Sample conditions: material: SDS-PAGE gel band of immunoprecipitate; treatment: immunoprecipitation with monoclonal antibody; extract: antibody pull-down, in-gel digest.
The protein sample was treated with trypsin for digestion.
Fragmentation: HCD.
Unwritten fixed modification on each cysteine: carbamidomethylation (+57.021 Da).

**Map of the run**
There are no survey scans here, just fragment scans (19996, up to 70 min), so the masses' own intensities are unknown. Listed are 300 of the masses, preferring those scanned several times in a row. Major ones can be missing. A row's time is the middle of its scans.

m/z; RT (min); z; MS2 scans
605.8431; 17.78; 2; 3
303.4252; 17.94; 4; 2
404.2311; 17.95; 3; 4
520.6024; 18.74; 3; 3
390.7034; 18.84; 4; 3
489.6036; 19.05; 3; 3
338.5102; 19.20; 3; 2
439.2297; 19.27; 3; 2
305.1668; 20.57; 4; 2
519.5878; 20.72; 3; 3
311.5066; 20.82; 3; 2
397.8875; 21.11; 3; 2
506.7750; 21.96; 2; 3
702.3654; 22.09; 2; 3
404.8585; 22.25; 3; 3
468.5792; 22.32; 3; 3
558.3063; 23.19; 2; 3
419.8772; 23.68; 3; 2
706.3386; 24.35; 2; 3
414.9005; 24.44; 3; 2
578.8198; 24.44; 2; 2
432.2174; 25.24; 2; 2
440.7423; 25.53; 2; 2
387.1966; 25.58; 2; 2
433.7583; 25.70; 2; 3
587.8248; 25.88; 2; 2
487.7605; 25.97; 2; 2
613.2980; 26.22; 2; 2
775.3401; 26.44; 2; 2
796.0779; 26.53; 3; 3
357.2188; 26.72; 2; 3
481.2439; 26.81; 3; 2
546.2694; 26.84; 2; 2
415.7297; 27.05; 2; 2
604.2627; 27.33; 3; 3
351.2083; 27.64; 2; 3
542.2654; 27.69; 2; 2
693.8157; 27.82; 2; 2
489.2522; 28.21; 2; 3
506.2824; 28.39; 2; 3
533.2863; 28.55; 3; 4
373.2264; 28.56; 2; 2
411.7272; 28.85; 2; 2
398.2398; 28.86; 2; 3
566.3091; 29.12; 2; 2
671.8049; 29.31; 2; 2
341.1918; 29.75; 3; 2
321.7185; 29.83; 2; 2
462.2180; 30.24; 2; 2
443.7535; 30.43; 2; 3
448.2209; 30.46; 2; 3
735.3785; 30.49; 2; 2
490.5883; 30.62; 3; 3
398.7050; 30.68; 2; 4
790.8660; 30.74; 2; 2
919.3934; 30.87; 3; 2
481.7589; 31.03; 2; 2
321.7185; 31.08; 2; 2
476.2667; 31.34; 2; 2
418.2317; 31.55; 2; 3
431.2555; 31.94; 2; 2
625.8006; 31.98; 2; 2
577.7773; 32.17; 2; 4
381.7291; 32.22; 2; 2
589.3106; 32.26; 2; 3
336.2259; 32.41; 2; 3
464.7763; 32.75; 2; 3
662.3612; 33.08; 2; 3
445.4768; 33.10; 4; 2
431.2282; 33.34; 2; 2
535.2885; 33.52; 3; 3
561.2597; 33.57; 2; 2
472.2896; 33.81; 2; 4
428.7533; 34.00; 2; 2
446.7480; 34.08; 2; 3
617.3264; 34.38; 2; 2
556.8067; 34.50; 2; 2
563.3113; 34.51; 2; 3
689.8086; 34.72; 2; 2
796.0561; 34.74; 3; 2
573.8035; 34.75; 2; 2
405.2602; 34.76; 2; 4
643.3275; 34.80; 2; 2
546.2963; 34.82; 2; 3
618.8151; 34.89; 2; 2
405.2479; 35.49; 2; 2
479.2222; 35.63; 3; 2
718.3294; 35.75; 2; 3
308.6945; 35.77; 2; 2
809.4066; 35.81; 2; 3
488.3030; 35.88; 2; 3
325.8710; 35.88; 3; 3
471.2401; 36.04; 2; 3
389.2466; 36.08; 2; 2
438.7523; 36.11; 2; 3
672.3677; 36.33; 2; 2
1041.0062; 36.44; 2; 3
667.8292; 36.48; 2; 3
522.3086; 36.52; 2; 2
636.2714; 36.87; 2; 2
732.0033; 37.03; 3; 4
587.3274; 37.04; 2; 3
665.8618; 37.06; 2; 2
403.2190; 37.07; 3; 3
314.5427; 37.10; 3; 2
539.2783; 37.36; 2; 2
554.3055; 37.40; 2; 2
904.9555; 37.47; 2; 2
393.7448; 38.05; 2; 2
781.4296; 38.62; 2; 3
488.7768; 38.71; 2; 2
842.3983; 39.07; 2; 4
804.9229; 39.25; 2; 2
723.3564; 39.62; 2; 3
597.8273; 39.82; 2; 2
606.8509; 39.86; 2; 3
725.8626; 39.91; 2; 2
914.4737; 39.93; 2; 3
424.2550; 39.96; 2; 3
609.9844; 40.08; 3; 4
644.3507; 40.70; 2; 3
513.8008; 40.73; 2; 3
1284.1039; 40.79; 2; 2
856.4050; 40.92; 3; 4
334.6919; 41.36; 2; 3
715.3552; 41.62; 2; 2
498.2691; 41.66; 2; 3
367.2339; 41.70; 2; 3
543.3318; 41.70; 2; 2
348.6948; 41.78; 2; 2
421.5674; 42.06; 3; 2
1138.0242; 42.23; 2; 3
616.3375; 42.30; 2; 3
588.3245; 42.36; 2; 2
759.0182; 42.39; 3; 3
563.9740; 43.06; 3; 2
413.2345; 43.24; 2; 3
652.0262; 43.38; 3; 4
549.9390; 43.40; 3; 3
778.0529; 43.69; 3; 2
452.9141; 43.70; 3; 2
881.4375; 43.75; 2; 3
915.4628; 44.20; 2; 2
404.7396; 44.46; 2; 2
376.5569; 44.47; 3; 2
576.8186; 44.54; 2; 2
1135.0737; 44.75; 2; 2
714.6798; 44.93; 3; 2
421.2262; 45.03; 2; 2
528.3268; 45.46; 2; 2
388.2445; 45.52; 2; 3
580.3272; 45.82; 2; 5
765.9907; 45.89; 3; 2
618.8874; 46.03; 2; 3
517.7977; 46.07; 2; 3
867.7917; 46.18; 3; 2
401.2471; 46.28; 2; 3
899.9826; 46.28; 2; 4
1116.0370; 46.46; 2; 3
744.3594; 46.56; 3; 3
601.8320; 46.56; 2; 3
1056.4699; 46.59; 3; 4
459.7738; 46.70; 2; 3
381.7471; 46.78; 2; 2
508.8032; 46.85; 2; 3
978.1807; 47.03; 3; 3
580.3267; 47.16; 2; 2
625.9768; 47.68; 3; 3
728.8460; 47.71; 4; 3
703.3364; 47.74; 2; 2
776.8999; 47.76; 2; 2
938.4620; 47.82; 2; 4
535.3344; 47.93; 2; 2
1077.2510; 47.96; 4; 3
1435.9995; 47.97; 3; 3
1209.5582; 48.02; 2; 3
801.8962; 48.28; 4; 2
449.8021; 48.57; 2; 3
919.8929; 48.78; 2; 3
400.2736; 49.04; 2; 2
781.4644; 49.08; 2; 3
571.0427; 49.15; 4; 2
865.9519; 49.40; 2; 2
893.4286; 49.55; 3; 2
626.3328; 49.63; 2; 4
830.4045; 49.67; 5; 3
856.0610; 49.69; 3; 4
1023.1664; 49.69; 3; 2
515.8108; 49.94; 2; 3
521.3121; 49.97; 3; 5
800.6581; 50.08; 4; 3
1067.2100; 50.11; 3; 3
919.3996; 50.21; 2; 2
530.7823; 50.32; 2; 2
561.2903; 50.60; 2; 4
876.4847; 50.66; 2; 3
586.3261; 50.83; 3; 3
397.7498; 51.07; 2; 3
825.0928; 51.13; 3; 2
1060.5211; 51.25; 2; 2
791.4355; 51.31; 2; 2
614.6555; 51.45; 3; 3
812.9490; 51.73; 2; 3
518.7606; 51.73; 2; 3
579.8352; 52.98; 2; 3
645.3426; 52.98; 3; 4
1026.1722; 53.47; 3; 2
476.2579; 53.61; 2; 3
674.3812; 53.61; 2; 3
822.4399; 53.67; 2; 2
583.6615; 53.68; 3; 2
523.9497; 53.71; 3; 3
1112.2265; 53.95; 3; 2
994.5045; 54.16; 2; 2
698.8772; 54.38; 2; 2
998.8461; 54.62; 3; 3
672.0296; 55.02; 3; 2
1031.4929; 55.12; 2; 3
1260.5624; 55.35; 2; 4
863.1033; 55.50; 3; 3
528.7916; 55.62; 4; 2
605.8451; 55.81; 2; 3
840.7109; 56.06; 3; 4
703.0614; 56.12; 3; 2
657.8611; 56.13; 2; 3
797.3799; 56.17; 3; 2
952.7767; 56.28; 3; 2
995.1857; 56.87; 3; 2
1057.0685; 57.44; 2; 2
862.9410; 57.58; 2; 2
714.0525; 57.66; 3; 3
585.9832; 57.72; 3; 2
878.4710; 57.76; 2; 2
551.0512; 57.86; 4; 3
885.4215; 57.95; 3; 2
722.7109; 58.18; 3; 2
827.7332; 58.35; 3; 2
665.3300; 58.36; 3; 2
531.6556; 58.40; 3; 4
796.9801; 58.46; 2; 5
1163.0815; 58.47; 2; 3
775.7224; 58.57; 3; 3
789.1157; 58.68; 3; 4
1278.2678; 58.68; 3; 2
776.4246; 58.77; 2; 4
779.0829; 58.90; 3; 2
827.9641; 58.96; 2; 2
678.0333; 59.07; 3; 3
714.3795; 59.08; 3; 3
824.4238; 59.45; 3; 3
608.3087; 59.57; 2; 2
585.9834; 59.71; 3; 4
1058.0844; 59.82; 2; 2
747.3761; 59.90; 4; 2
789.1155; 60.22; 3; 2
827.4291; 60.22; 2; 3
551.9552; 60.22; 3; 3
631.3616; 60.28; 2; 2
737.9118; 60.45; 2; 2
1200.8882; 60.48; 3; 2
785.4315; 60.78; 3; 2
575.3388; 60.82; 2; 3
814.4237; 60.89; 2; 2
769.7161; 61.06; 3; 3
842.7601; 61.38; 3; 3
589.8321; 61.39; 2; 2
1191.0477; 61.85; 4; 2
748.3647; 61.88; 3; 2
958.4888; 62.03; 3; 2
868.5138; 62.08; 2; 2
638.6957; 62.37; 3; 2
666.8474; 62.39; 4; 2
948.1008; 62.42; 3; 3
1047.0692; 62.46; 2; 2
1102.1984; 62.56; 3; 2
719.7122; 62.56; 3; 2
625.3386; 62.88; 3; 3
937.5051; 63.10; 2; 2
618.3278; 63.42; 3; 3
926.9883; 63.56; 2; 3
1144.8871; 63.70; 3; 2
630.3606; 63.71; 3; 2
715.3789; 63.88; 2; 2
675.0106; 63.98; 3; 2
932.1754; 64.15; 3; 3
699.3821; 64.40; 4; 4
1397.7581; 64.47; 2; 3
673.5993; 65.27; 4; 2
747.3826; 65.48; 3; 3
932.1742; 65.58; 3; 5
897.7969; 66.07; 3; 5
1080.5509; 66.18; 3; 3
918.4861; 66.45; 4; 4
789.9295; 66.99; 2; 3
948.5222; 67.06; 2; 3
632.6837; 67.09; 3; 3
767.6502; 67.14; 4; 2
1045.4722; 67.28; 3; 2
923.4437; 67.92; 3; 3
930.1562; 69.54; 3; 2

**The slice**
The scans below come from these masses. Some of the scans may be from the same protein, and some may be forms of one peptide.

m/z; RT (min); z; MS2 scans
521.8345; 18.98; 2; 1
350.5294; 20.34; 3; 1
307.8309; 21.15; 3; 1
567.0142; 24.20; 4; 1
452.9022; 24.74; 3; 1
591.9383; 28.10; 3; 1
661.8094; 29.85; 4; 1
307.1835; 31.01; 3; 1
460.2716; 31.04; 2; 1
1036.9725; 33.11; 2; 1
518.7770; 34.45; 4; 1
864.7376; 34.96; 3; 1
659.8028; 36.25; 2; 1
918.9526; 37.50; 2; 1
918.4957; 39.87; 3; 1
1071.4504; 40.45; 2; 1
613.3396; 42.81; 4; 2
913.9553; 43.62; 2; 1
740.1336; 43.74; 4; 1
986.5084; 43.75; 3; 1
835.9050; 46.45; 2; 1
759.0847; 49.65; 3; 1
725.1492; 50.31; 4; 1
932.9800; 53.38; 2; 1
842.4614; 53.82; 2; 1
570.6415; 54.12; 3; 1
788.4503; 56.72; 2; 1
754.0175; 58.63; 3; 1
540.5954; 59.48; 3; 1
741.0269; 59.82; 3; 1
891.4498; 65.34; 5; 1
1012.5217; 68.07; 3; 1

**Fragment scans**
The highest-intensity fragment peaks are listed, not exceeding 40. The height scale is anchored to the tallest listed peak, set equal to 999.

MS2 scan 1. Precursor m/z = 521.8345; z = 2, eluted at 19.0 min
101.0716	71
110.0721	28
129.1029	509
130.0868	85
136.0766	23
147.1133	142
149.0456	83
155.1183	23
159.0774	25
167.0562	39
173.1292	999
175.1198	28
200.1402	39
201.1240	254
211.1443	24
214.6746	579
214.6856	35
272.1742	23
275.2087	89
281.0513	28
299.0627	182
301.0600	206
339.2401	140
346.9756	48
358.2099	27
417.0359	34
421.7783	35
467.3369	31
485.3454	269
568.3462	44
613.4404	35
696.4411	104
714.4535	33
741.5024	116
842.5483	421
Peptide candidates:
1. TVTGAKPLKK | 99%
Peak annotations:
* 129.1029 = y1-H2O
* 130.0868 = y1-NH3
* 147.1133 = y1
* 159.0774 = int(TG)
* 173.1292 = a2
* 200.1402 = int(AK)
* 201.1240 = b2
* 211.1443 = int(PL)
* 275.2087 = y2
* 339.2401 = int(KPL)
* 358.2099 = int(TGAK)
* 421.7783 = y8(2+)
* 467.3369 = y4-H2O
* 485.3454 = y4
* 613.4404 = y5
* 741.5024 = y7
* 842.5483 = y8

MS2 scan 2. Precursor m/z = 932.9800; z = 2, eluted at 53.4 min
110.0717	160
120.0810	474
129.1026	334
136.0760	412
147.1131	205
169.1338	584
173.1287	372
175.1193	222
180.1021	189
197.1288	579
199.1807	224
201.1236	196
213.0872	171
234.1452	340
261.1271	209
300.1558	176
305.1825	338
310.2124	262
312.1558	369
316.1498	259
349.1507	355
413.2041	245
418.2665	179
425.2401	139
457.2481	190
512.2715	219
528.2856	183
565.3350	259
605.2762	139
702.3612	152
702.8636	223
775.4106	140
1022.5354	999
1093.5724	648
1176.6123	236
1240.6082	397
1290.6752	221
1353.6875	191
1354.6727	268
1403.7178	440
Peptide candidates:
1. SIDPVLM(ox)APTCVFLASK | 99%
Peak annotations:
* 120.0810 = imm(F)
* 129.1026 = y1-H2O
* 147.1131 = y1
* 169.1338 = int(PV-CO)
* 173.1287 = a2
* 197.1288 = int(PV)
* 201.1236 = b2
* 213.0872 = int(DP)
* 234.1452 = y2
* 261.1271 = int(LM(ox))
* 305.1825 = y3
* 310.2124 = int(PVL)
* 312.1558 = int(DPV)
* 316.1498 = b3
* 413.2041 = b4
* 418.2665 = y4
* 425.2401 = int(IDPV)
* 457.2481 = int(PVLM(ox))
* 512.2715 = b5
* 528.2856 = int(PVLM(ox)A)
* 565.3350 = y5
* 605.2762 = int(PTCVF)
* 775.4106 = y14(2+)
* 1022.5354 = y9
* 1093.5724 = y10
* 1176.6123 = y11-CH4SO
* 1240.6082 = y11
* 1353.6875 = y12

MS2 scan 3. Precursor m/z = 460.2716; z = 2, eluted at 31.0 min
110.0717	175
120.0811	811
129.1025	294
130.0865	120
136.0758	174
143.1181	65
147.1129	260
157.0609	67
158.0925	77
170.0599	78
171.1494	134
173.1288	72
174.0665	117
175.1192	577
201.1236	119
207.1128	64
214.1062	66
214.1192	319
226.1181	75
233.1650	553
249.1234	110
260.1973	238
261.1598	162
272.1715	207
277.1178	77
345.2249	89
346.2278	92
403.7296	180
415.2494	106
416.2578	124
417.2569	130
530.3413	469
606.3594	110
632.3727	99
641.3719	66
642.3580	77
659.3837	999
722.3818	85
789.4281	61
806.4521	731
Peptide candidates:
1. IFRIENK | 45%
2. LFRLENK | 45%
3. IFELNKR | 5%
Peak annotations for the leading candidate:
* 120.0811 = imm(F)
* 129.1025 = y1-H2O
* 130.0865 = y1-NH3
* 147.1129 = y1
* 233.1650 = a2
* 261.1598 = b2
* 403.7296 = y6(2+)
* 417.2569 = b3
* 530.3413 = b4
* 641.3719 = b5-H2O
* 642.3580 = b5-NH3
* 659.3837 = b5
* 789.4281 = y6-NH3
* 806.4521 = y6

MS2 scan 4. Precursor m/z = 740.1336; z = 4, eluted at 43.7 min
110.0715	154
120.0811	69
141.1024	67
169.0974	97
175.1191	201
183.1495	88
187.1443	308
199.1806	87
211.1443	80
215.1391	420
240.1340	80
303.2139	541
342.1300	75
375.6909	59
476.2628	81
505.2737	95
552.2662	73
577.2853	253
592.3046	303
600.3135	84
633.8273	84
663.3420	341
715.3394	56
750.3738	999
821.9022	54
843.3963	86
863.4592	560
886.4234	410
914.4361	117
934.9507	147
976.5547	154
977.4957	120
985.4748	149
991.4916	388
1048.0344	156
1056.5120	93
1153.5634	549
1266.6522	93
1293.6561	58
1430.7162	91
Peptide candidates:
1. LPGHAGSINEVAFHPDEPIIISASSDKR | 99%
Peak annotations:
* 110.0715 = imm(H)
* 120.0811 = imm(F)
* 169.0974 = y4(3+)
* 175.1191 = y1
* 183.1495 = a2
* 211.1443 = b2
* 303.2139 = y2
* 342.1300 = int(PDE)
* 375.6909 = y7(2+)
* 476.2628 = b5
* 505.2737 = y4
* 552.2662 = int(PDEPI)
* 592.3046 = y5
* 663.3420 = y6
* 750.3738 = y7
* 821.9022 = b16(2+)
* 863.4592 = y8
* 886.4234 = b17(2+)
* 934.9507 = b18(2+)
* 991.4916 = b19(2+)
* 1048.0344 = b20(2+)
* 1293.6561 = b13
* 1430.7162 = b14
Looks chimeric with: TILPAAAQDVYYR/2 at m/z 740.89, with b2 215.1391, y4 600.3135, y5 715.3394, y6 843.3963, y7 914.4361, y8 985.4748, y9 1056.5120, y10 1153.5634, y11 1266.6522

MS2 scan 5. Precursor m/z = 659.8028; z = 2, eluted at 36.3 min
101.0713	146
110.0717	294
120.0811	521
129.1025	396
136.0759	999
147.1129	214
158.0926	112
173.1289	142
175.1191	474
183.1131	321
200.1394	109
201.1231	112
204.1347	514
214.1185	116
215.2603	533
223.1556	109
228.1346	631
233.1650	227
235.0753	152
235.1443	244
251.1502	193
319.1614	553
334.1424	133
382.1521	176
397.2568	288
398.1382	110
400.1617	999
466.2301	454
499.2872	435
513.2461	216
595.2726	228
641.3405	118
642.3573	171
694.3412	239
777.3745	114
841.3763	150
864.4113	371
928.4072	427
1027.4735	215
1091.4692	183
Peptide candidates:
1. GAVYSM(ox)VEFN(deam)GK | 99%
Peak annotations:
* 101.0713 = a2
* 120.0811 = imm(F)
* 129.1025 = y1-H2O
* 136.0759 = imm(Y)
* 147.1129 = y1
* 200.1394 = a3
* 204.1347 = y2
* 228.1346 = b3
* 235.0753 = int(SM(ox))
* 319.1614 = y3
* 334.1424 = int(SM(ox)V)
* 398.1382 = int(YSM(ox))
* 466.2301 = y4
* 595.2726 = y5
* 694.3412 = y6
* 777.3745 = y7-CH4SO
* 841.3763 = y7
* 864.4113 = y8-CH4SO
* 928.4072 = y8
* 1027.4735 = y9-CH4SO
* 1091.4692 = y9

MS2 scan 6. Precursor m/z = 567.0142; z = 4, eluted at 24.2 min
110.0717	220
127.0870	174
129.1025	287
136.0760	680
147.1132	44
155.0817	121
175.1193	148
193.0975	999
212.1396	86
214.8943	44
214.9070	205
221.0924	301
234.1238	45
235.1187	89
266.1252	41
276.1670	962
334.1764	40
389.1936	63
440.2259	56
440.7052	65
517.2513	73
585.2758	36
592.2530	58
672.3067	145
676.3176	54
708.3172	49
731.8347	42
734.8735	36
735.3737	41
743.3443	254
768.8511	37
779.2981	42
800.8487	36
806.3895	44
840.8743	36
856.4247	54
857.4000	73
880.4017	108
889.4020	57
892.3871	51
Peptide candidates:
1. GYLGPPHQGPPM(ox)HHASGHDTR | 99%
Peak annotations:
* 110.0717 = imm(H)
* 127.0870 = int(GP-CO)
* 136.0760 = imm(Y)
* 155.0817 = int(GP)
* 175.1193 = y1
* 193.0975 = a2
* 221.0924 = b2
* 235.1187 = int(PH)
* 266.1252 = int(HQ)
* 276.1670 = y2
* 334.1764 = b3
* 389.1936 = int(GPPH)
* 440.7052 = y8(2+)
* 517.2513 = int(PPHQG)
* 585.2758 = y5
* 672.3067 = y6
* 676.3176 = y13-CH4SO(2+)
* 708.3172 = y13(2+)
* 743.3443 = y7
* 857.4000 = y16-CH4SO(2+)
* 880.4017 = y8
* 889.4020 = y16(2+)

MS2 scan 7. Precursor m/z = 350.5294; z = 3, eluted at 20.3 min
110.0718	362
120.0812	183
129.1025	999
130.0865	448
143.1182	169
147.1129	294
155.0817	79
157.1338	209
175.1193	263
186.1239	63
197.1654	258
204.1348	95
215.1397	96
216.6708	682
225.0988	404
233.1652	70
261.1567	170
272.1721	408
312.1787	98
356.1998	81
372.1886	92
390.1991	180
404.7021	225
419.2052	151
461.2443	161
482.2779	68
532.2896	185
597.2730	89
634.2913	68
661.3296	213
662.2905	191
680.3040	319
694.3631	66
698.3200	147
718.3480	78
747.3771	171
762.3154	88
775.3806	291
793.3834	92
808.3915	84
Peptide candidates:
1. KIFRDEGGK | 99%
Peak annotations:
* 120.0812 = imm(F)
* 129.1025 = y1-H2O
* 130.0865 = y1-NH3
* 147.1129 = y1
* 186.1239 = b3-H2O(2+)
* 204.1348 = y2
* 261.1567 = y3
* 372.1886 = y4-H2O
* 390.1991 = y4
* 404.7021 = y7(2+)
* 419.2052 = int(FRD)
* 461.2443 = y8(2+)
* 532.2896 = int(IFRD)
* 661.3296 = y6
* 808.3915 = y7

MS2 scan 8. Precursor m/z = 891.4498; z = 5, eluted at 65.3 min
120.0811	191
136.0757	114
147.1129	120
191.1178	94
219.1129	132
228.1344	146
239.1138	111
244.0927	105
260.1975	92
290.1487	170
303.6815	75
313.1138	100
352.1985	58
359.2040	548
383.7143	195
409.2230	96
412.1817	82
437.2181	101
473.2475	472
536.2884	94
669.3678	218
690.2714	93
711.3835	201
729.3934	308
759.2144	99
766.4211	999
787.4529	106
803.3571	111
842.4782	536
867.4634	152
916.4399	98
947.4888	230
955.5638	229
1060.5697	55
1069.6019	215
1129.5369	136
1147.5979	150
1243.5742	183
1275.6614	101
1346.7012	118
Peptide candidates:
1. THLYTLILNPDNSFEILVDQSVVNSGNLLNDM(ox)TPPVNPSR | 90%
Peak annotations:
* 120.0811 = imm(F)
* 136.0757 = imm(Y)
* 228.1344 = int(LN)
* 239.1138 = b2
* 244.0927 = int(DQ)
* 352.1985 = b3
* 359.2040 = y3
* 383.7143 = y7(2+)
* 473.2475 = y4
* 669.3678 = y6
* 690.2714 = int(PDNSFE)
* 711.3835 = b6-H2O
* 729.3934 = b6
* 766.4211 = y7
* 842.4782 = b7
* 867.4634 = y8
* 955.5638 = b8
* 1069.6019 = b9
* 1129.5369 = y10
* 1243.5742 = y11
Looks chimeric with: AFAFVTFADDQIAQSLCGEDLIIK/3 at m/z 891.45, with y1 147.1129, b2 219.1129, y2 260.1975, b3 290.1487, b4 437.2181, b5 536.2884, y7 787.4529, y8 947.4888, y9 1060.5697, y10 1147.5979, y11 1275.6614, y12 1346.7012

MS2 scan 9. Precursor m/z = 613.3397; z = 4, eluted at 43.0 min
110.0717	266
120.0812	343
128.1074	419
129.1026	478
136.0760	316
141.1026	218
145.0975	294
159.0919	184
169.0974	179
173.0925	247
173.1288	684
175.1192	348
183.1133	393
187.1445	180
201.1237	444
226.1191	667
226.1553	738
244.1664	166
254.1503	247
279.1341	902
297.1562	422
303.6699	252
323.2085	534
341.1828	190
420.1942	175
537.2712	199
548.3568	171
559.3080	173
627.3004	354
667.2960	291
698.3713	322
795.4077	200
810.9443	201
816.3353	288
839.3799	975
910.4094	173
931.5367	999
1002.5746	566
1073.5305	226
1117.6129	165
Peptide candidates:
1. VTASSGITIPKPPKPPDKPLM(ox)PY | 60%
Peak annotations:
* 136.0760 = imm(Y)
* 173.1288 = a2
* 183.1133 = b2-H2O
* 201.1237 = b2
* 244.1664 = a3
* 254.1503 = b3-H2O
* 279.1341 = y2
* 323.2085 = int(PKP)
* 341.1828 = b4-H2O
* 537.2712 = y9(2+)
* 548.3568 = int(PKPPK)
* 698.3713 = y12(2+)
* 810.9443 = y14(2+)
* 1073.5305 = y9

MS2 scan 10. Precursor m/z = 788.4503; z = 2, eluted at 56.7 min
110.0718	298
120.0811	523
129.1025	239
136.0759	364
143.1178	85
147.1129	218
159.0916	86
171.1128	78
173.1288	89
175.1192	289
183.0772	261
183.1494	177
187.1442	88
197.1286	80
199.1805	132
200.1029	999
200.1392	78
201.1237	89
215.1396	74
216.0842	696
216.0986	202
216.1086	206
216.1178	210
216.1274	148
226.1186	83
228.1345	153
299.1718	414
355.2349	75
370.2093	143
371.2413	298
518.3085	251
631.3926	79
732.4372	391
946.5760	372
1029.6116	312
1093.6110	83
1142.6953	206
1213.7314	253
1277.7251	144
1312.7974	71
Peptide candidates:
1. AQVALM(ox)TLTLFPVR | 99%
Peak annotations:
* 120.0811 = imm(F)
* 143.1178 = int(VA-CO)
* 171.1128 = int(VA)
* 175.1192 = y1
* 183.0772 = b2-NH3
* 187.1442 = int(TL-CO)
* 197.1286 = int(PV)
* 200.1029 = b2
* 200.1392 = int(QV-CO)
* 215.1396 = int(TL)
* 228.1345 = int(QV)
* 299.1718 = b3
* 370.2093 = b4
* 371.2413 = y3
* 518.3085 = y4
* 631.3926 = y5
* 732.4372 = y6
* 946.5760 = y8
* 1029.6116 = y9-CH4SO
* 1093.6110 = y9
* 1142.6953 = y10-CH4SO
* 1213.7314 = y11-CH4SO
* 1277.7251 = y11
* 1312.7974 = y12-CH4SO

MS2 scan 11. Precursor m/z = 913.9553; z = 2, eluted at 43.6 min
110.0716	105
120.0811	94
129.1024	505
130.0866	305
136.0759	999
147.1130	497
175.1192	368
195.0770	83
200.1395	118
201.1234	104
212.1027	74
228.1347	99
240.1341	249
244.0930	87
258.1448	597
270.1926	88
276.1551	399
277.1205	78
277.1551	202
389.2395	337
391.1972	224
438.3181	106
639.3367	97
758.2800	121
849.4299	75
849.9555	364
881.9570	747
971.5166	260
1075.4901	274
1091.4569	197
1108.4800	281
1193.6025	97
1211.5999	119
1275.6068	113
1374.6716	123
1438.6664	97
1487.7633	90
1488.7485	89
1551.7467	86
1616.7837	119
Peptide candidates:
1. RLPVM(ox)M(ox)DEALSYLEK | 99%
Peak annotations:
* 129.1024 = y1-H2O
* 130.0866 = y1-NH3
* 136.0759 = imm(Y)
* 147.1130 = y1
* 201.1234 = int(LS)
* 258.1448 = y2-H2O
* 270.1926 = b2
* 276.1551 = y2
* 277.1551 = int(YL)
* 389.2395 = y3
* 639.3367 = y5
* 881.9570 = p-CH4SO(2+)
* 1075.4901 = b9
* 1275.6068 = b11
* 1374.6716 = b12-CH4SO
* 1438.6664 = b12
* 1487.7633 = b13-CH4SO
* 1551.7467 = b13

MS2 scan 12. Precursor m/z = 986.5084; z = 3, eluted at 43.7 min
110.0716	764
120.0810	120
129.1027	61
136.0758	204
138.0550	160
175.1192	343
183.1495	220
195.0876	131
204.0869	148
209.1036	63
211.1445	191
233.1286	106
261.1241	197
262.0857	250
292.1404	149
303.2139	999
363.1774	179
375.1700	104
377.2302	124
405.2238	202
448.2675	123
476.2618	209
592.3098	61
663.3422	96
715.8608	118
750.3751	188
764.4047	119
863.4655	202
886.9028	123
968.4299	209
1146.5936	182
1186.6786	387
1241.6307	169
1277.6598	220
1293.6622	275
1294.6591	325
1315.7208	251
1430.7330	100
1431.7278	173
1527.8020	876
Same neutral mass as scan 4, in a different charge state and at about the same time. Shared peaks include scan 4's b5, b13, y1, y2, y5, y6, y7 and y8.
Peptide candidates:
1. LPGHAGSINEVAFHPDEPIIISASSDKR | 99%
Peak annotations:
* 110.0716 = imm(H)
* 120.0810 = imm(F)
* 175.1192 = y1
* 183.1495 = a2
* 195.0876 = int(GH)
* 209.1036 = int(HA)
* 211.1445 = b2
* 292.1404 = int(PGH)
* 303.2139 = y2
* 363.1774 = int(PGHA)
* 377.2302 = a4
* 405.2238 = b4
* 448.2675 = a5
* 476.2618 = b5
* 592.3098 = y5
* 663.3422 = y6
* 715.8608 = b14(2+)
* 750.3751 = y7
* 764.4047 = y14(2+)
* 863.4655 = y8
* 1146.5936 = b12
* 1186.6786 = y11
* 1241.6307 = y23(2+)
* 1293.6622 = b13
* 1294.6591 = b13 M+1
* 1315.7208 = y12
* 1527.8020 = y14

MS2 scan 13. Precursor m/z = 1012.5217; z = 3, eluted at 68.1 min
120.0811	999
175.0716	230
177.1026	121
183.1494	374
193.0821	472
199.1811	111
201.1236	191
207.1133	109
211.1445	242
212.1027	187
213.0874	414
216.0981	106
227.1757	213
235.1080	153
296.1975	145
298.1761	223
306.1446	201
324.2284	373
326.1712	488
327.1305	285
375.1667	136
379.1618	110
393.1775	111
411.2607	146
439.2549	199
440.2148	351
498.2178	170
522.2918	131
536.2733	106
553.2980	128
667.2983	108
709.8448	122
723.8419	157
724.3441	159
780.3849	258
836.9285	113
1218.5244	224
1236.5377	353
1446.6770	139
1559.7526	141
Peptide candidates:
1. ENTLM(ox)FM(ox)HLSPILLLSLNPDIITGFSS | 90%
Peak annotations:
* 120.0811 = imm(F)
* 175.0716 = y2-H2O
* 183.1494 = int(PI-CO)
* 193.0821 = y2
* 199.1811 = int(IL-CO)
* 201.1236 = int(LS)
* 207.1133 = int(FS-CO)
* 211.1445 = int(PI)
* 212.1027 = int(NP)
* 213.0874 = int(PD)
* 216.0981 = a2
* 227.1757 = int(IL)
* 235.1080 = int(FS)
* 298.1761 = int(LSP)
* 306.1446 = int(TGF)
* 324.2284 = int(PIL)
* 326.1712 = int(PDI)
* 327.1305 = b3-H2O
* 379.1618 = y4-H2O
* 393.1775 = int(TGFS)
* 411.2607 = int(LSPI)
* 439.2549 = int(PDII)
* 440.2148 = b4-H2O
* 498.2178 = y5
* 667.2983 = b11(2+)
* 723.8419 = b12(2+)
* 724.3441 = b12(2+) M+1
* 780.3849 = b13(2+)
* 836.9285 = b14(2+)
* 1218.5244 = b10-H2O
* 1236.5377 = b10
* 1446.6770 = b12
* 1559.7526 = b13

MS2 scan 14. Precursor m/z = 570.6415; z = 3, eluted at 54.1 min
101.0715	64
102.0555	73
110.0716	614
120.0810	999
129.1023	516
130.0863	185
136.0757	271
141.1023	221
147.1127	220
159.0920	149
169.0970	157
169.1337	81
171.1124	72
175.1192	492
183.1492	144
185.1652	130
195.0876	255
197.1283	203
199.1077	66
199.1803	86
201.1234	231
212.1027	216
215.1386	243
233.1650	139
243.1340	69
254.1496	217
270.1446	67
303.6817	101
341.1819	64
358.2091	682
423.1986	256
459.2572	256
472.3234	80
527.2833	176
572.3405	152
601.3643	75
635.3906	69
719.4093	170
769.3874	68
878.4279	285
Peptide candidates:
1. SKLESFADIFLTPNK | 90%
Peak annotations:
* 102.0555 = imm(E)
* 120.0810 = imm(F)
* 129.1023 = y1-H2O
* 130.0863 = y1-NH3
* 147.1127 = y1
* 199.1077 = b2-NH3
* 341.1819 = y3-NH3
* 358.2091 = y3
* 459.2572 = y4
* 527.2833 = b5-H2O
* 572.3405 = y5
* 719.4093 = y6
* 878.4279 = b8

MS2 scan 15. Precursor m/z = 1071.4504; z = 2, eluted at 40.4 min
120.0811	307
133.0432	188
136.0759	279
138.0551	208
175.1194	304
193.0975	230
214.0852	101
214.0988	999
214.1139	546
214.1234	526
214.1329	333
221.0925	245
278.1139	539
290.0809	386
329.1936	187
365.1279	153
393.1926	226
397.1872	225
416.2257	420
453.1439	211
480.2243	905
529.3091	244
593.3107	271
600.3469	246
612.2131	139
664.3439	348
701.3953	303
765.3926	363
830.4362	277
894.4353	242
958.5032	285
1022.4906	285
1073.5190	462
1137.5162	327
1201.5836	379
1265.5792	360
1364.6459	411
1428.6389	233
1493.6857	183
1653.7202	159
Peptide candidates:
1. GYGFCEYQDQETALSAM(ox)R | 99%
Peak annotations:
* 120.0811 = imm(F)
* 133.0432 = imm(C(cam))
* 136.0759 = imm(Y)
* 175.1194 = y1
* 193.0975 = a2
* 221.0925 = b2
* 278.1139 = b3
* 290.0809 = int(CE)
* 329.1936 = y3-CH4SO
* 365.1279 = int(GFC)
* 393.1926 = y3
* 416.2257 = y4-CH4SO
* 453.1439 = int(CEY)
* 480.2243 = y4
* 529.3091 = y5-CH4SO
* 593.3107 = y5
* 600.3469 = y6-CH4SO
* 664.3439 = y6
* 701.3953 = y7-CH4SO
* 765.3926 = y7
* 830.4362 = y8-CH4SO
* 894.4353 = y8
* 1022.4906 = y9
* 1073.5190 = y10-CH4SO
* 1137.5162 = y10
* 1201.5836 = y11-CH4SO
* 1265.5792 = y11
* 1364.6459 = y12-CH4SO
* 1428.6389 = y12
* 1493.6857 = y13-CH4SO
* 1653.7202 = y14-CH4SO

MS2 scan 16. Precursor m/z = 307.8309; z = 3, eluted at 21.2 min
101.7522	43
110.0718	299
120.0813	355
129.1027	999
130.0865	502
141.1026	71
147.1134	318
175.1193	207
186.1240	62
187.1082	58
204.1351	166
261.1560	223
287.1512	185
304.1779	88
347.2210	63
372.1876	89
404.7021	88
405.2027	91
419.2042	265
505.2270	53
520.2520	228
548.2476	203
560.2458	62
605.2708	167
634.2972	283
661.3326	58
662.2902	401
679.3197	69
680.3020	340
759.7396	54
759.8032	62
Compared with scan 7, the neutral mass is about 128.10 Da lighter. Shared peaks include scan 7's y1, y2 and y7(2+).
Peptide candidates:
1. IFRDEGGK | 99%
Peak annotations:
* 120.0813 = imm(F)
* 129.1027 = y1-H2O
* 130.0865 = y1-NH3
* 147.1134 = y1
* 186.1240 = y2-H2O
* 187.1082 = y2-NH3
* 204.1351 = y2
* 372.1876 = y4-H2O
* 404.7021 = y7(2+)
* 405.2027 = y7(2+) M+1
* 419.2042 = int(FRD)
* 505.2270 = y5
* 548.2476 = int(FRDE)
* 661.3326 = b5

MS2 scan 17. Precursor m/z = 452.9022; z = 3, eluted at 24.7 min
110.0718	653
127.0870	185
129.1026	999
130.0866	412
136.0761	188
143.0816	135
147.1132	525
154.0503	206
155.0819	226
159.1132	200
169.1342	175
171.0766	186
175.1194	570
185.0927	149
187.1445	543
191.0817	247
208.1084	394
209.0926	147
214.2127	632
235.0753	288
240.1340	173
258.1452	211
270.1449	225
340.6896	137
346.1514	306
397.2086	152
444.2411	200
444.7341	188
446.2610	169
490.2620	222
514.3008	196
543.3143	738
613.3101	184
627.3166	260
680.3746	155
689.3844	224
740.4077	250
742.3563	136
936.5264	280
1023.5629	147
Peptide candidates:
1. VSM(ox)SPVLHTQNK | 98%
Peak annotations:
* 110.0718 = imm(H)
* 129.1026 = y1-H2O
* 130.0866 = y1-NH3
* 147.1132 = y1
* 159.1132 = a2
* 270.1449 = b3-CH4SO
* 490.2620 = y4
* 627.3166 = y5
* 740.4077 = y6
* 936.5264 = y8
* 1023.5629 = y9

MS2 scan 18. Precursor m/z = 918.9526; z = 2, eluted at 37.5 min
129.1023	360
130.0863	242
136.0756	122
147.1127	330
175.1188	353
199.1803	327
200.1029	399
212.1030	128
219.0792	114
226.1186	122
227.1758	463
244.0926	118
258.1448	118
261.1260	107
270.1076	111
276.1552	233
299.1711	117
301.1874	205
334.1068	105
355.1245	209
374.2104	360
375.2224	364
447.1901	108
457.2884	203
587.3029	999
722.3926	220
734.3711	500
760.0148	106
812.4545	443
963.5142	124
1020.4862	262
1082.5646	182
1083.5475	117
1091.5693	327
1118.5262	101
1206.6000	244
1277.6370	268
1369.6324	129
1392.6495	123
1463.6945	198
Peptide candidates:
1. ILM(ox)ADADGATKFPDVEK | 99%
Peak annotations:
* 129.1023 = y1-H2O
* 130.0863 = y1-NH3
* 147.1127 = y1
* 199.1803 = a2
* 219.0792 = int(M(ox)A)
* 227.1758 = b2
* 244.0926 = int(ADG)
* 258.1448 = y2-H2O
* 261.1260 = int(LM(ox))
* 276.1552 = y2
* 301.1874 = int(ATK)
* 334.1068 = int(M(ox)AD)
* 374.2104 = b3
* 375.2224 = y3
* 447.1901 = int(LM(ox)AD)
* 587.3029 = y5
* 734.3711 = y6
* 963.5142 = y8
* 1091.5693 = y10
* 1206.6000 = y11
* 1277.6370 = y12
* 1463.6945 = y14

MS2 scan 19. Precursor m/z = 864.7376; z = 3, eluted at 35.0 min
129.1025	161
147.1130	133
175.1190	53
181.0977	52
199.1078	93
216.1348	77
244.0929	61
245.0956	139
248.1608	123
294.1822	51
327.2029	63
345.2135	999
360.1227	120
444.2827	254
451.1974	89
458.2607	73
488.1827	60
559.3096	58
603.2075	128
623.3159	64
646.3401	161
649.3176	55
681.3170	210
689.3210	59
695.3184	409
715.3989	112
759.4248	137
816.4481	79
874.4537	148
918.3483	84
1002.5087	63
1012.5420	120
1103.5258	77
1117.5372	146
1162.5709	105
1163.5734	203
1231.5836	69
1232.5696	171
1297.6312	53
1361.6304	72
Peptide candidates:
1. SKLESGLTNGDEPM(ox)DQDLSDVPTK | 99%
Peak annotations:
* 129.1025 = y1-H2O
* 147.1130 = y1
* 199.1078 = b2-NH3
* 216.1348 = b2
* 244.0929 = int(DQ)
* 245.0956 = int(PM(ox))
* 248.1608 = y2
* 327.2029 = y3-H2O
* 345.2135 = y3
* 360.1227 = int(PM(ox)D)
* 444.2827 = y4
* 458.2607 = b4
* 488.1827 = int(PM(ox)DQ)
* 559.3096 = y5
* 603.2075 = int(PM(ox)DQD)
* 646.3401 = y6
* 649.3176 = y12-CH4SO(2+)
* 681.3170 = y12(2+)
* 715.3989 = b7
* 759.4248 = y7
* 816.4481 = b8
* 874.4537 = y8
* 1002.5087 = y9
* 1117.5372 = y10
* 1231.5836 = b12
* 1297.6312 = y12-CH4SO
* 1361.6304 = y12

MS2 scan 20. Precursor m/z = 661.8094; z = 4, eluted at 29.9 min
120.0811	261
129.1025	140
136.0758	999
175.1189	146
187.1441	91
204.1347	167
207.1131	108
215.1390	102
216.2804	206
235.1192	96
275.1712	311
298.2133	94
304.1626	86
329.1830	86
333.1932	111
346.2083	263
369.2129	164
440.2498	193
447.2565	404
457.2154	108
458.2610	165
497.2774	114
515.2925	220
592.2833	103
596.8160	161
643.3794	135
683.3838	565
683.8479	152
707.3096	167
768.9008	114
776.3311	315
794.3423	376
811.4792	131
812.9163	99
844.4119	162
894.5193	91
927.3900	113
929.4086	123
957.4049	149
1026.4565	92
Peptide candidates:
1. GRENYSSYSSFSSPHM(ox)KPAPVGSR | 90%
Peak annotations:
* 120.0811 = imm(F)
* 136.0758 = imm(Y)
* 175.1189 = y1
* 235.1192 = int(PH)
* 333.1932 = y7-H2O(2+)
* 457.2154 = b4
* 497.2774 = y5-H2O
* 515.2925 = y5
* 596.8160 = y11(2+)
* 683.3838 = y7
* 683.8479 = y13(2+)
* 707.3096 = b6
* 776.3311 = b7-H2O
* 794.3423 = b7
* 811.4792 = y8
* 844.4119 = y16(2+)
* 894.5193 = y9-CH4SO
* 929.4086 = a8
* 957.4049 = b8

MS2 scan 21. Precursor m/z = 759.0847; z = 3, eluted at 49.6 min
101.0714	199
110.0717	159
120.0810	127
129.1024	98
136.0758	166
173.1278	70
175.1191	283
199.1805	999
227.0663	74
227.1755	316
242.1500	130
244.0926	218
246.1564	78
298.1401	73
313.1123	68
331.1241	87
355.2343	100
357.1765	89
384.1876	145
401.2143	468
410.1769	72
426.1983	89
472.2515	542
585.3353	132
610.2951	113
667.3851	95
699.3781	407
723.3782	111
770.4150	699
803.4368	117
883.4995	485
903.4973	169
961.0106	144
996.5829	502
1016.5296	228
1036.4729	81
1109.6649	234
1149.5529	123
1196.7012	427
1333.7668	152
Peptide candidates:
1. LLQDSLGGSAHSILIANIAPER | 99%
Peak annotations:
* 101.0714 = imm(Q)
* 110.0717 = imm(H)
* 175.1191 = y1
* 199.1805 = a2
* 227.1755 = b2
* 242.1500 = int(LQ)
* 244.0926 = int(QD)
* 298.1401 = int(APE)
* 313.1123 = int(QDS-H2O)
* 331.1241 = int(QDS)
* 355.2343 = b3
* 357.1765 = int(LQD)
* 384.1876 = y3-NH3
* 401.2143 = y3
* 472.2515 = y4
* 585.3353 = y5
* 667.3851 = y12(2+)
* 699.3781 = y6
* 770.4150 = y7
* 803.4368 = y16(2+)
* 883.4995 = y8
* 903.4973 = y18(2+)
* 961.0106 = y19(2+)
* 996.5829 = y9
* 1016.5296 = y20-NH3(2+)
* 1109.6649 = y10
* 1149.5529 = b12-NH3
* 1196.7012 = y11
* 1333.7668 = y12

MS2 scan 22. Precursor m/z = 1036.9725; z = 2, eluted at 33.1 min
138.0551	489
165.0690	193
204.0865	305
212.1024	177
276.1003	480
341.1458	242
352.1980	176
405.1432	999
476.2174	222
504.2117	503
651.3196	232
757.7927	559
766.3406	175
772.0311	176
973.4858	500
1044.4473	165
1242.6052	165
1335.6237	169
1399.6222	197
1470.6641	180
Peptide candidates:
1. M(ox)QEVVANLQYDDGSGM(ox)KR | 90%
Peak annotations:
* 212.1024 = b2-CH4SO
* 276.1003 = b2
* 341.1458 = b3-CH4SO
* 405.1432 = b3
* 476.2174 = a4
* 504.2117 = b4
* 651.3196 = y6
* 766.3406 = y7
* 1044.4473 = y9
* 1335.6237 = y12-CH4SO
* 1399.6222 = y12
* 1470.6641 = y13

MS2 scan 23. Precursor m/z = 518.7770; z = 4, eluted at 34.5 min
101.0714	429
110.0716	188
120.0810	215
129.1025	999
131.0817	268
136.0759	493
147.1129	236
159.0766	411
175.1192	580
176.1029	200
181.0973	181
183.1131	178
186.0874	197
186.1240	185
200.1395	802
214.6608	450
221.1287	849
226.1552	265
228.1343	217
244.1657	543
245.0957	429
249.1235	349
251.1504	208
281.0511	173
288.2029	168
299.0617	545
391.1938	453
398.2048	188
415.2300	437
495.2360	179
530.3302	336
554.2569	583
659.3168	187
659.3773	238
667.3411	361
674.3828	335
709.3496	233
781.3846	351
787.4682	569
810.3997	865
Peptide candidates:
1. TGQPM(ox)IHIYLDKETGKPK | 90%
Peak annotations:
* 101.0714 = imm(Q)
* 110.0716 = imm(H)
* 129.1025 = y1-H2O
* 131.0817 = a2
* 136.0759 = imm(Y)
* 147.1129 = y1
* 159.0766 = b2
* 226.1552 = y2-H2O
* 244.1657 = y2
* 495.2360 = int(PM(ox)IH)
* 530.3302 = y5
* 659.3773 = y6
* 787.4682 = y7

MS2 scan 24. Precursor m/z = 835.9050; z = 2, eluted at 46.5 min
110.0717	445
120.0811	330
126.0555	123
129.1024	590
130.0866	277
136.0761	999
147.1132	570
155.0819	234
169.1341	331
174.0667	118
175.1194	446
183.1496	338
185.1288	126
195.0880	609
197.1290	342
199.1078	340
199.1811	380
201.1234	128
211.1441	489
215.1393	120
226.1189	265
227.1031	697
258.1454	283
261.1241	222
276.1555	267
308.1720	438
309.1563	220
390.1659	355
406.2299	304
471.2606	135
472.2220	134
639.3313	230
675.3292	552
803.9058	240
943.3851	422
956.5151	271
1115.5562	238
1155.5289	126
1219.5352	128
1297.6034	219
Compared with scan 11, the neutral mass is about 156.10 Da lighter. The peaks in common include scan 11's y1, y2 and y5.
Peptide candidates:
1. LPVM(ox)M(ox)DEALSYLEK | 90%
Peak annotations:
* 129.1024 = y1-H2O
* 130.0866 = y1-NH3
* 136.0761 = imm(Y)
* 147.1132 = y1
* 183.1496 = a2
* 211.1441 = b2
* 258.1454 = y2-H2O
* 276.1555 = y2
* 639.3313 = y5
* 803.9058 = p-CH4SO(2+)
* 1297.6034 = y11-CH4SO

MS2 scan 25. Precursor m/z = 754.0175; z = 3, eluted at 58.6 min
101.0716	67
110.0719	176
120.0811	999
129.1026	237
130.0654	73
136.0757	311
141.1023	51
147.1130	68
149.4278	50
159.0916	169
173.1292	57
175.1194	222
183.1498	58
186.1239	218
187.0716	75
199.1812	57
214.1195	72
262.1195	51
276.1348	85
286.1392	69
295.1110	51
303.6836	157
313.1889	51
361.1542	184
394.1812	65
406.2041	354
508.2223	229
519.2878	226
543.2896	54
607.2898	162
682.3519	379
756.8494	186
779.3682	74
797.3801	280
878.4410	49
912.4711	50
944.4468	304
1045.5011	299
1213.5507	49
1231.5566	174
Peptide candidates:
1. NVM(ox)FVFFQGETFDYIGSSR | 99%
Peak annotations:
* 101.0716 = imm(Q)
* 120.0811 = imm(F)
* 136.0757 = imm(Y)
* 175.1194 = y1
* 186.1239 = a2
* 187.0716 = int(GE)
* 214.1195 = b2
* 276.1348 = int(FQ)
* 295.1110 = int(M(ox)F)
* 361.1542 = b3
* 394.1812 = int(VM(ox)F)
* 406.2041 = y4
* 508.2223 = b4
* 519.2878 = y5
* 543.2896 = b5-CH4SO
* 607.2898 = b5
* 682.3519 = y6
* 779.3682 = y7-H2O
* 797.3801 = y7
* 944.4468 = y8
* 1045.5011 = y9
* 1213.5507 = y11-H2O
* 1231.5566 = y11

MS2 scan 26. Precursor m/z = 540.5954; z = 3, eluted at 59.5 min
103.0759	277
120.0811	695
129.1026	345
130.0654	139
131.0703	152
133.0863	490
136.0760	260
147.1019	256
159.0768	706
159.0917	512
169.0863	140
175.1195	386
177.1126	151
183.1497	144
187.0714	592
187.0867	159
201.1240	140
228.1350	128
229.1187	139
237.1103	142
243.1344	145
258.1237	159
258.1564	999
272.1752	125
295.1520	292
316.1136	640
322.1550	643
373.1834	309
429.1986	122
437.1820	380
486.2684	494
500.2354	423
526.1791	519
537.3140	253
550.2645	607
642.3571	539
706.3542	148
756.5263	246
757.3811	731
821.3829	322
Peptide candidates:
1. DAELAWIDGVLDM(ox)R | 99%
Peak annotations:
* 159.0768 = a2
* 159.0917 = imm(W)
* 175.1195 = y1
* 187.0714 = b2
* 258.1564 = y2-CH4SO
* 316.1136 = b3
* 322.1550 = y2
* 373.1834 = y3-CH4SO
* 429.1986 = b4
* 437.1820 = y3
* 486.2684 = y4-CH4SO
* 500.2354 = b5
* 550.2645 = y4
* 642.3571 = y6-CH4SO
* 706.3542 = y6
* 757.3811 = y7-CH4SO
* 821.3829 = y7

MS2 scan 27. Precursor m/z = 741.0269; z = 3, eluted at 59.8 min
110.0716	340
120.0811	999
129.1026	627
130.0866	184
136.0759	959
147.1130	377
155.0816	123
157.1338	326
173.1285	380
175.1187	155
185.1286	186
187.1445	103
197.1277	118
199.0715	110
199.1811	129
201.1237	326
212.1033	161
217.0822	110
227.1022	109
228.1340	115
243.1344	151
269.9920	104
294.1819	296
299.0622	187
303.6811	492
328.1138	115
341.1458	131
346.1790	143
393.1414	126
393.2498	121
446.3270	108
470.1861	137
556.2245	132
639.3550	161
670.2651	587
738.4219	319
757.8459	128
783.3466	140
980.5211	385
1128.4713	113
Peptide candidates:
1. NPEEAELEDTLNQVM(ox)VVFK | 99%
Peak annotations:
* 120.0811 = imm(F)
* 129.1026 = y1-H2O
* 130.0866 = y1-NH3
* 147.1130 = y1
* 197.1277 = y3(2+)
* 199.0715 = int(DT-H2O)
* 212.1033 = b2
* 217.0822 = int(DT)
* 227.1022 = int(PE)
* 228.1340 = int(LN)
* 243.1344 = int(EL)
* 294.1819 = y2
* 341.1458 = b3
* 346.1790 = int(VM(ox)V)
* 393.2498 = y3
* 470.1861 = b4
* 556.2245 = int(PEEAE)
* 639.3550 = y5
* 670.2651 = b6
* 738.4219 = y6
* 783.3466 = b7
* 980.5211 = y8
* 1128.4713 = b10

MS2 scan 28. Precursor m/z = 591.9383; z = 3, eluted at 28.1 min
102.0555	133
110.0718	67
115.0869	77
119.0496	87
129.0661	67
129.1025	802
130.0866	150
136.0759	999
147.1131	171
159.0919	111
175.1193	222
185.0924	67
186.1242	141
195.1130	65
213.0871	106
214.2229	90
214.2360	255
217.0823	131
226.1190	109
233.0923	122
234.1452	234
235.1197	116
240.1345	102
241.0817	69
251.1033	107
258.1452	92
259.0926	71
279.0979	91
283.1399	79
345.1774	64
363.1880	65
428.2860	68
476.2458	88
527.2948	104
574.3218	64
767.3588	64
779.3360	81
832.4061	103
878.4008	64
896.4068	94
Peptide candidates:
1. YDGKWEVEEM(ox)KESK | 99%
Peak annotations:
* 102.0555 = imm(E)
* 129.1025 = y1-H2O
* 130.0866 = y1-NH3
* 136.0759 = imm(Y)
* 147.1131 = y1
* 159.0919 = imm(W)
* 234.1452 = y2
* 251.1033 = a2
* 279.0979 = b2
* 345.1774 = y3-H2O
* 363.1880 = y3
* 574.3218 = y5-CH4SO
* 767.3588 = y6
* 779.3360 = b6
* 832.4061 = y7-CH4SO
* 878.4008 = b7
* 896.4068 = y7

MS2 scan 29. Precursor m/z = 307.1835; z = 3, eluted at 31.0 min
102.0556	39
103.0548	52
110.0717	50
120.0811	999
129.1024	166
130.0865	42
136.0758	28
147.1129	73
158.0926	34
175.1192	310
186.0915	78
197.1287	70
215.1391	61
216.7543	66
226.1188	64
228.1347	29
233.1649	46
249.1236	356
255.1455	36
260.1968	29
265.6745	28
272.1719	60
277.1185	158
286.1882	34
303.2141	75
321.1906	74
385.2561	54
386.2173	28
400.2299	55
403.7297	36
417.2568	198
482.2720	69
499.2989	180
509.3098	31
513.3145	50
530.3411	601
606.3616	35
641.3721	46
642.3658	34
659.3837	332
Peptide candidates:
1. IFELNKR | 90%
2. IFRIENK | 5%
Another sequence also explains some of the peaks.
Peak annotations for the leading candidate:
* 102.0556 = imm(E)
* 120.0811 = imm(F)
* 158.0926 = y1-NH3
* 175.1192 = y1
* 228.1347 = int(LN)
* 233.1649 = a2
* 249.1236 = int(FE-CO)
* 265.6745 = y4(2+)
* 277.1185 = int(FE)
* 286.1882 = y2-NH3
* 303.2141 = y2
* 321.1906 = y5-H2O(2+)
* 400.2299 = y3-NH3
* 403.7297 = y6(2+)
* 417.2568 = y3
* 513.3145 = y4-NH3
* 530.3411 = y4
* 641.3721 = y5-H2O
* 659.3837 = y5

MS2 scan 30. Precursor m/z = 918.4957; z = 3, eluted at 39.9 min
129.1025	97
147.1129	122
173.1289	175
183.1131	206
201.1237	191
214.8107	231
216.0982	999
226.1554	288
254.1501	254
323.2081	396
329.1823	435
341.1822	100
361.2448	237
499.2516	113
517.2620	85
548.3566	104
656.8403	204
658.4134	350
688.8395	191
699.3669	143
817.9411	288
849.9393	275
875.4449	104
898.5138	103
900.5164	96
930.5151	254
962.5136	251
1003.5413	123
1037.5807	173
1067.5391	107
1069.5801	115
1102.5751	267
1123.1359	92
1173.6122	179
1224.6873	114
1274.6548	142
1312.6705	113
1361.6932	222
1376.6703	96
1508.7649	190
Peptide candidates:
1. VTASSGITIPKPPKPPDKPLM(ox)PYM(ox)R | 90%
Peak annotations:
* 173.1289 = a2
* 183.1131 = b2-H2O
* 201.1237 = b2
* 254.1501 = b3-H2O
* 323.2081 = int(PKP)
* 341.1822 = b4-H2O
* 548.3566 = int(PKPPK)
* 656.8403 = y11-CH4SO(2+)
* 688.8395 = y11(2+)
* 699.3669 = b8-H2O
* 817.9411 = y14-CH4SO(2+)
* 849.9393 = y14(2+)
* 875.4449 = y7-CH4SO
* 930.5151 = y16-CH4SO(2+)
* 962.5136 = y16(2+)
* 1003.5413 = y8-CH4SO
* 1037.5807 = y18-CH4SO(2+)
* 1067.5391 = y8
* 1069.5801 = y18(2+)
* 1312.6705 = y11-CH4SO
* 1376.6703 = y11
Looks chimeric with: SQIFSTASDNQPTVTIK/2 at m/z 918.97, with y1 147.1129, b2 216.0982, b3 329.1823, y3 361.2448, y6 658.4134, y8 900.5164, y10 1102.5751, y11 1173.6122, y12 1274.6548, y13 1361.6932, y14 1508.7649

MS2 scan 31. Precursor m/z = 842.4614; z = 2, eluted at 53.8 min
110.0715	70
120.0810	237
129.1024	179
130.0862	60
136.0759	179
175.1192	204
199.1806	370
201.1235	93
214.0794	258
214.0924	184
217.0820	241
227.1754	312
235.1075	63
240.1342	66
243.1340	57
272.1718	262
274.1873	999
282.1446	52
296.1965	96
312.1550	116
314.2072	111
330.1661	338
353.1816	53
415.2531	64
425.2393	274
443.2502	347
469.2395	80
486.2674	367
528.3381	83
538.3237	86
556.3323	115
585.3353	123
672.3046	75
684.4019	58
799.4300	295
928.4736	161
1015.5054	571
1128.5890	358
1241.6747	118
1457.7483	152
Peptide candidates:
1. LISEILSES(fo)VVPDVR | 90%
Peak annotations:
* 175.1192 = y1
* 199.1806 = a2
* 201.1235 = int(IS)
* 217.0820 = int(SE)
* 227.1754 = b2
* 243.1340 = int(EI)
* 274.1873 = y2
* 296.1965 = b3-H2O
* 312.1550 = int(VPD)
* 314.2072 = b3
* 330.1661 = int(ISE)
* 415.2531 = a4
* 425.2393 = b4-H2O
* 443.2502 = b4
* 469.2395 = y4-NH3
* 486.2674 = y4
* 528.3381 = a5
* 538.3237 = b5-H2O
* 556.3323 = b5
* 585.3353 = y5
* 684.4019 = y6
* 799.4300 = y7
* 928.4736 = y8
* 1015.5054 = y9
* 1128.5890 = y10
* 1241.6747 = y11
* 1457.7483 = y13

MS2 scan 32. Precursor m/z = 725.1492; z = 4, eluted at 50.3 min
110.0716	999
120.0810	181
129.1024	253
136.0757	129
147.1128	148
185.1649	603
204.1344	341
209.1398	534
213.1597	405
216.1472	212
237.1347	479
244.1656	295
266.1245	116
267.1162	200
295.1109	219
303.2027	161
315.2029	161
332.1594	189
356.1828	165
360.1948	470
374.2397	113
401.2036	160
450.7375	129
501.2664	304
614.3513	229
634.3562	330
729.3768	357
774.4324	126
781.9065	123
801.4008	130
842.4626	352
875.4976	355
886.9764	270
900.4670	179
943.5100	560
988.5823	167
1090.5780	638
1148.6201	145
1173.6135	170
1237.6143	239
Peptide candidates:
1. HVHQIDAVLLSHPDPLHLGALPYAVGK | 99%
Peak annotations:
* 110.0716 = imm(H)
* 129.1024 = y1-H2O
* 136.0757 = imm(Y)
* 147.1128 = y1
* 185.1649 = int(VL-CO)
* 204.1344 = y2
* 209.1398 = a2
* 213.1597 = int(VL)
* 237.1347 = b2
* 266.1245 = int(HQ)
* 303.2027 = y3
* 332.1594 = int(PYA)
* 356.1828 = b3-H2O
* 374.2397 = y4
* 401.2036 = b7(2+)
* 450.7375 = b8(2+)
* 634.3562 = y6
* 774.4324 = y15(2+)
* 781.9065 = b14(2+)
* 801.4008 = b7
* 875.4976 = y9
* 886.9764 = b16(2+)
* 900.4670 = b8
* 988.5823 = y10

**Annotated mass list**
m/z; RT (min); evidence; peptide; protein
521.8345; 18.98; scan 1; TVTGAKPLKK; KIF22
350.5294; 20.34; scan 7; KIFRDEGGK; SLC25A6
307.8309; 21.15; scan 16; IFRDEGGK; SLC25A6
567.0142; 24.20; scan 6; GYLGPPHQGPPM(ox)HHASGHDTR; CSTF2T
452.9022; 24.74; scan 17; VSM(ox)SPVLHTQNK; NUP210
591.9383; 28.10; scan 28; YDGKWEVEEM(ox)KESK; CANX
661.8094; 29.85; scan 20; GRENYSSYSSFSSPHM(ox)KPAPVGSR; ZNF326
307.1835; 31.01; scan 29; IFELNKR; -
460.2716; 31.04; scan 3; IFRIENK (I or L uncertain); Uncharacterized protein (C0PAG3)
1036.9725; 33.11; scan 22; M(ox)QEVVANLQYDDGSGM(ox)KR; DDB1
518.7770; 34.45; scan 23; TGQPM(ox)IHIYLDKETGKPK; EWSR1
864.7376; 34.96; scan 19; SKLESGLTNGDEPM(ox)DQDLSDVPTK; CPSF2
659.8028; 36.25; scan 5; GAVYSM(ox)VEFN(deam)GK; DDB1
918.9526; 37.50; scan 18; ILM(ox)ADADGATKFPDVEK; ALG5
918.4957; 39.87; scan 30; VTASSGITIPKPPKPPDKPLM(ox)PYM(ox)R; SMARCE1
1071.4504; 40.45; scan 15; GYGFCEYQDQETALSAM(ox)R; CSTF2T (or a close relative)
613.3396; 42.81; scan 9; VTASSGITIPKPPKPPDKPLM(ox)PY (uncertain); SMARCE1, if the peptide is right
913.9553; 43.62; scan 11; RLPVM(ox)M(ox)DEALSYLEK; ALG5
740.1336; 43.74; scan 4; LPGHAGSINEVAFHPDEPIIISASSDKR; SNRNP40
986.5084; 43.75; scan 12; LPGHAGSINEVAFHPDEPIIISASSDKR; SNRNP40
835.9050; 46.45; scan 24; LPVM(ox)M(ox)DEALSYLEK; ALG5
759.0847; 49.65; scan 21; LLQDSLGGSAHSILIANIAPER; KIF22
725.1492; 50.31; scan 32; HVHQIDAVLLSHPDPLHLGALPYAVGK; CPSF2
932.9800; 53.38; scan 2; SIDPVLM(ox)APTCVFLASK; CCNC
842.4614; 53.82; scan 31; LISEILSES(fo)VVPDVR; SMARCE1
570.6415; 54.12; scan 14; SKLESFADIFLTPNK; PRR14
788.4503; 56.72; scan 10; AQVALM(ox)TLTLFPVR; LPCAT1
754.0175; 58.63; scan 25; NVM(ox)FVFFQGETFDYIGSSR; NCSTN
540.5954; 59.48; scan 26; DAELAWIDGVLDM(ox)R; CPSF2
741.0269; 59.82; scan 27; NPEEAELEDTLNQVM(ox)VVFK; CUL1
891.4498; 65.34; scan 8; THLYTLILNPDNSFEILVDQSVVNSGNLLNDM(ox)TPPVNPSR; CANX
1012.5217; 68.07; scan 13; ENTLM(ox)FM(ox)HLSPILLLSLNPDIITGFSS; MT-ND4

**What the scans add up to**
- Scans 1 and 21: 2 peptides of Kinesin-like protein KIF22 (KIF22, Q14807, Homo sapiens). These scans cover residues 328-349 and 519-528 of its 665 residues.
- Scans 5 and 22: 2 peptides of DNA damage-binding protein 1 (DDB1, Q16531, Homo sapiens). These scans cover residues 868-879 and 1105-1122 of its 1140 residues.
- Scans 6 and 15: 2 peptides of Cleavage stimulation factor subunit 2 tau variant (CSTF2T, Q9H0L4, Homo sapiens). These scans cover residues 58-75 and 353-373 of its 616 residues. 1 of the peptides could also come from a close relative.
- Scans 7 and 16: 2 peptides of ADP/ATP translocase 3 (SLC25A6, P12236, Homo sapiens). These scans cover residues 260-268 of its 298 residues.
- Scans 8 and 28: 2 peptides of Calnexin (CANX, P27824, Homo sapiens). These scans cover residues 100-113 and 235-274 of its 592 residues.
- Scans 11, 18 and 24: 3 peptides of Dolichyl-phosphate beta-glucosyltransferase (ALG5, Q9Y673, Homo sapiens). These scans cover residues 79-93 and 159-175 of its 324 residues.
- Scans 19, 26 and 32: 3 peptides of Cleavage and polyadenylation specificity factor subunit 2 (CPSF2, Q9P2I0, Homo sapiens). These scans cover residues 51-77, 498-521 and 625-638 of its 782 residues.
- Scans 30 and 31: 2 peptides of SWI/SNF-related matrix-associated actin-dependent regulator of chromatin subfamily E member 1 (SMARCE1, Q969G3, Homo sapiens). These scans cover residues 51-75 and 202-216 of its 411 residues. Scan 9 may belong here too.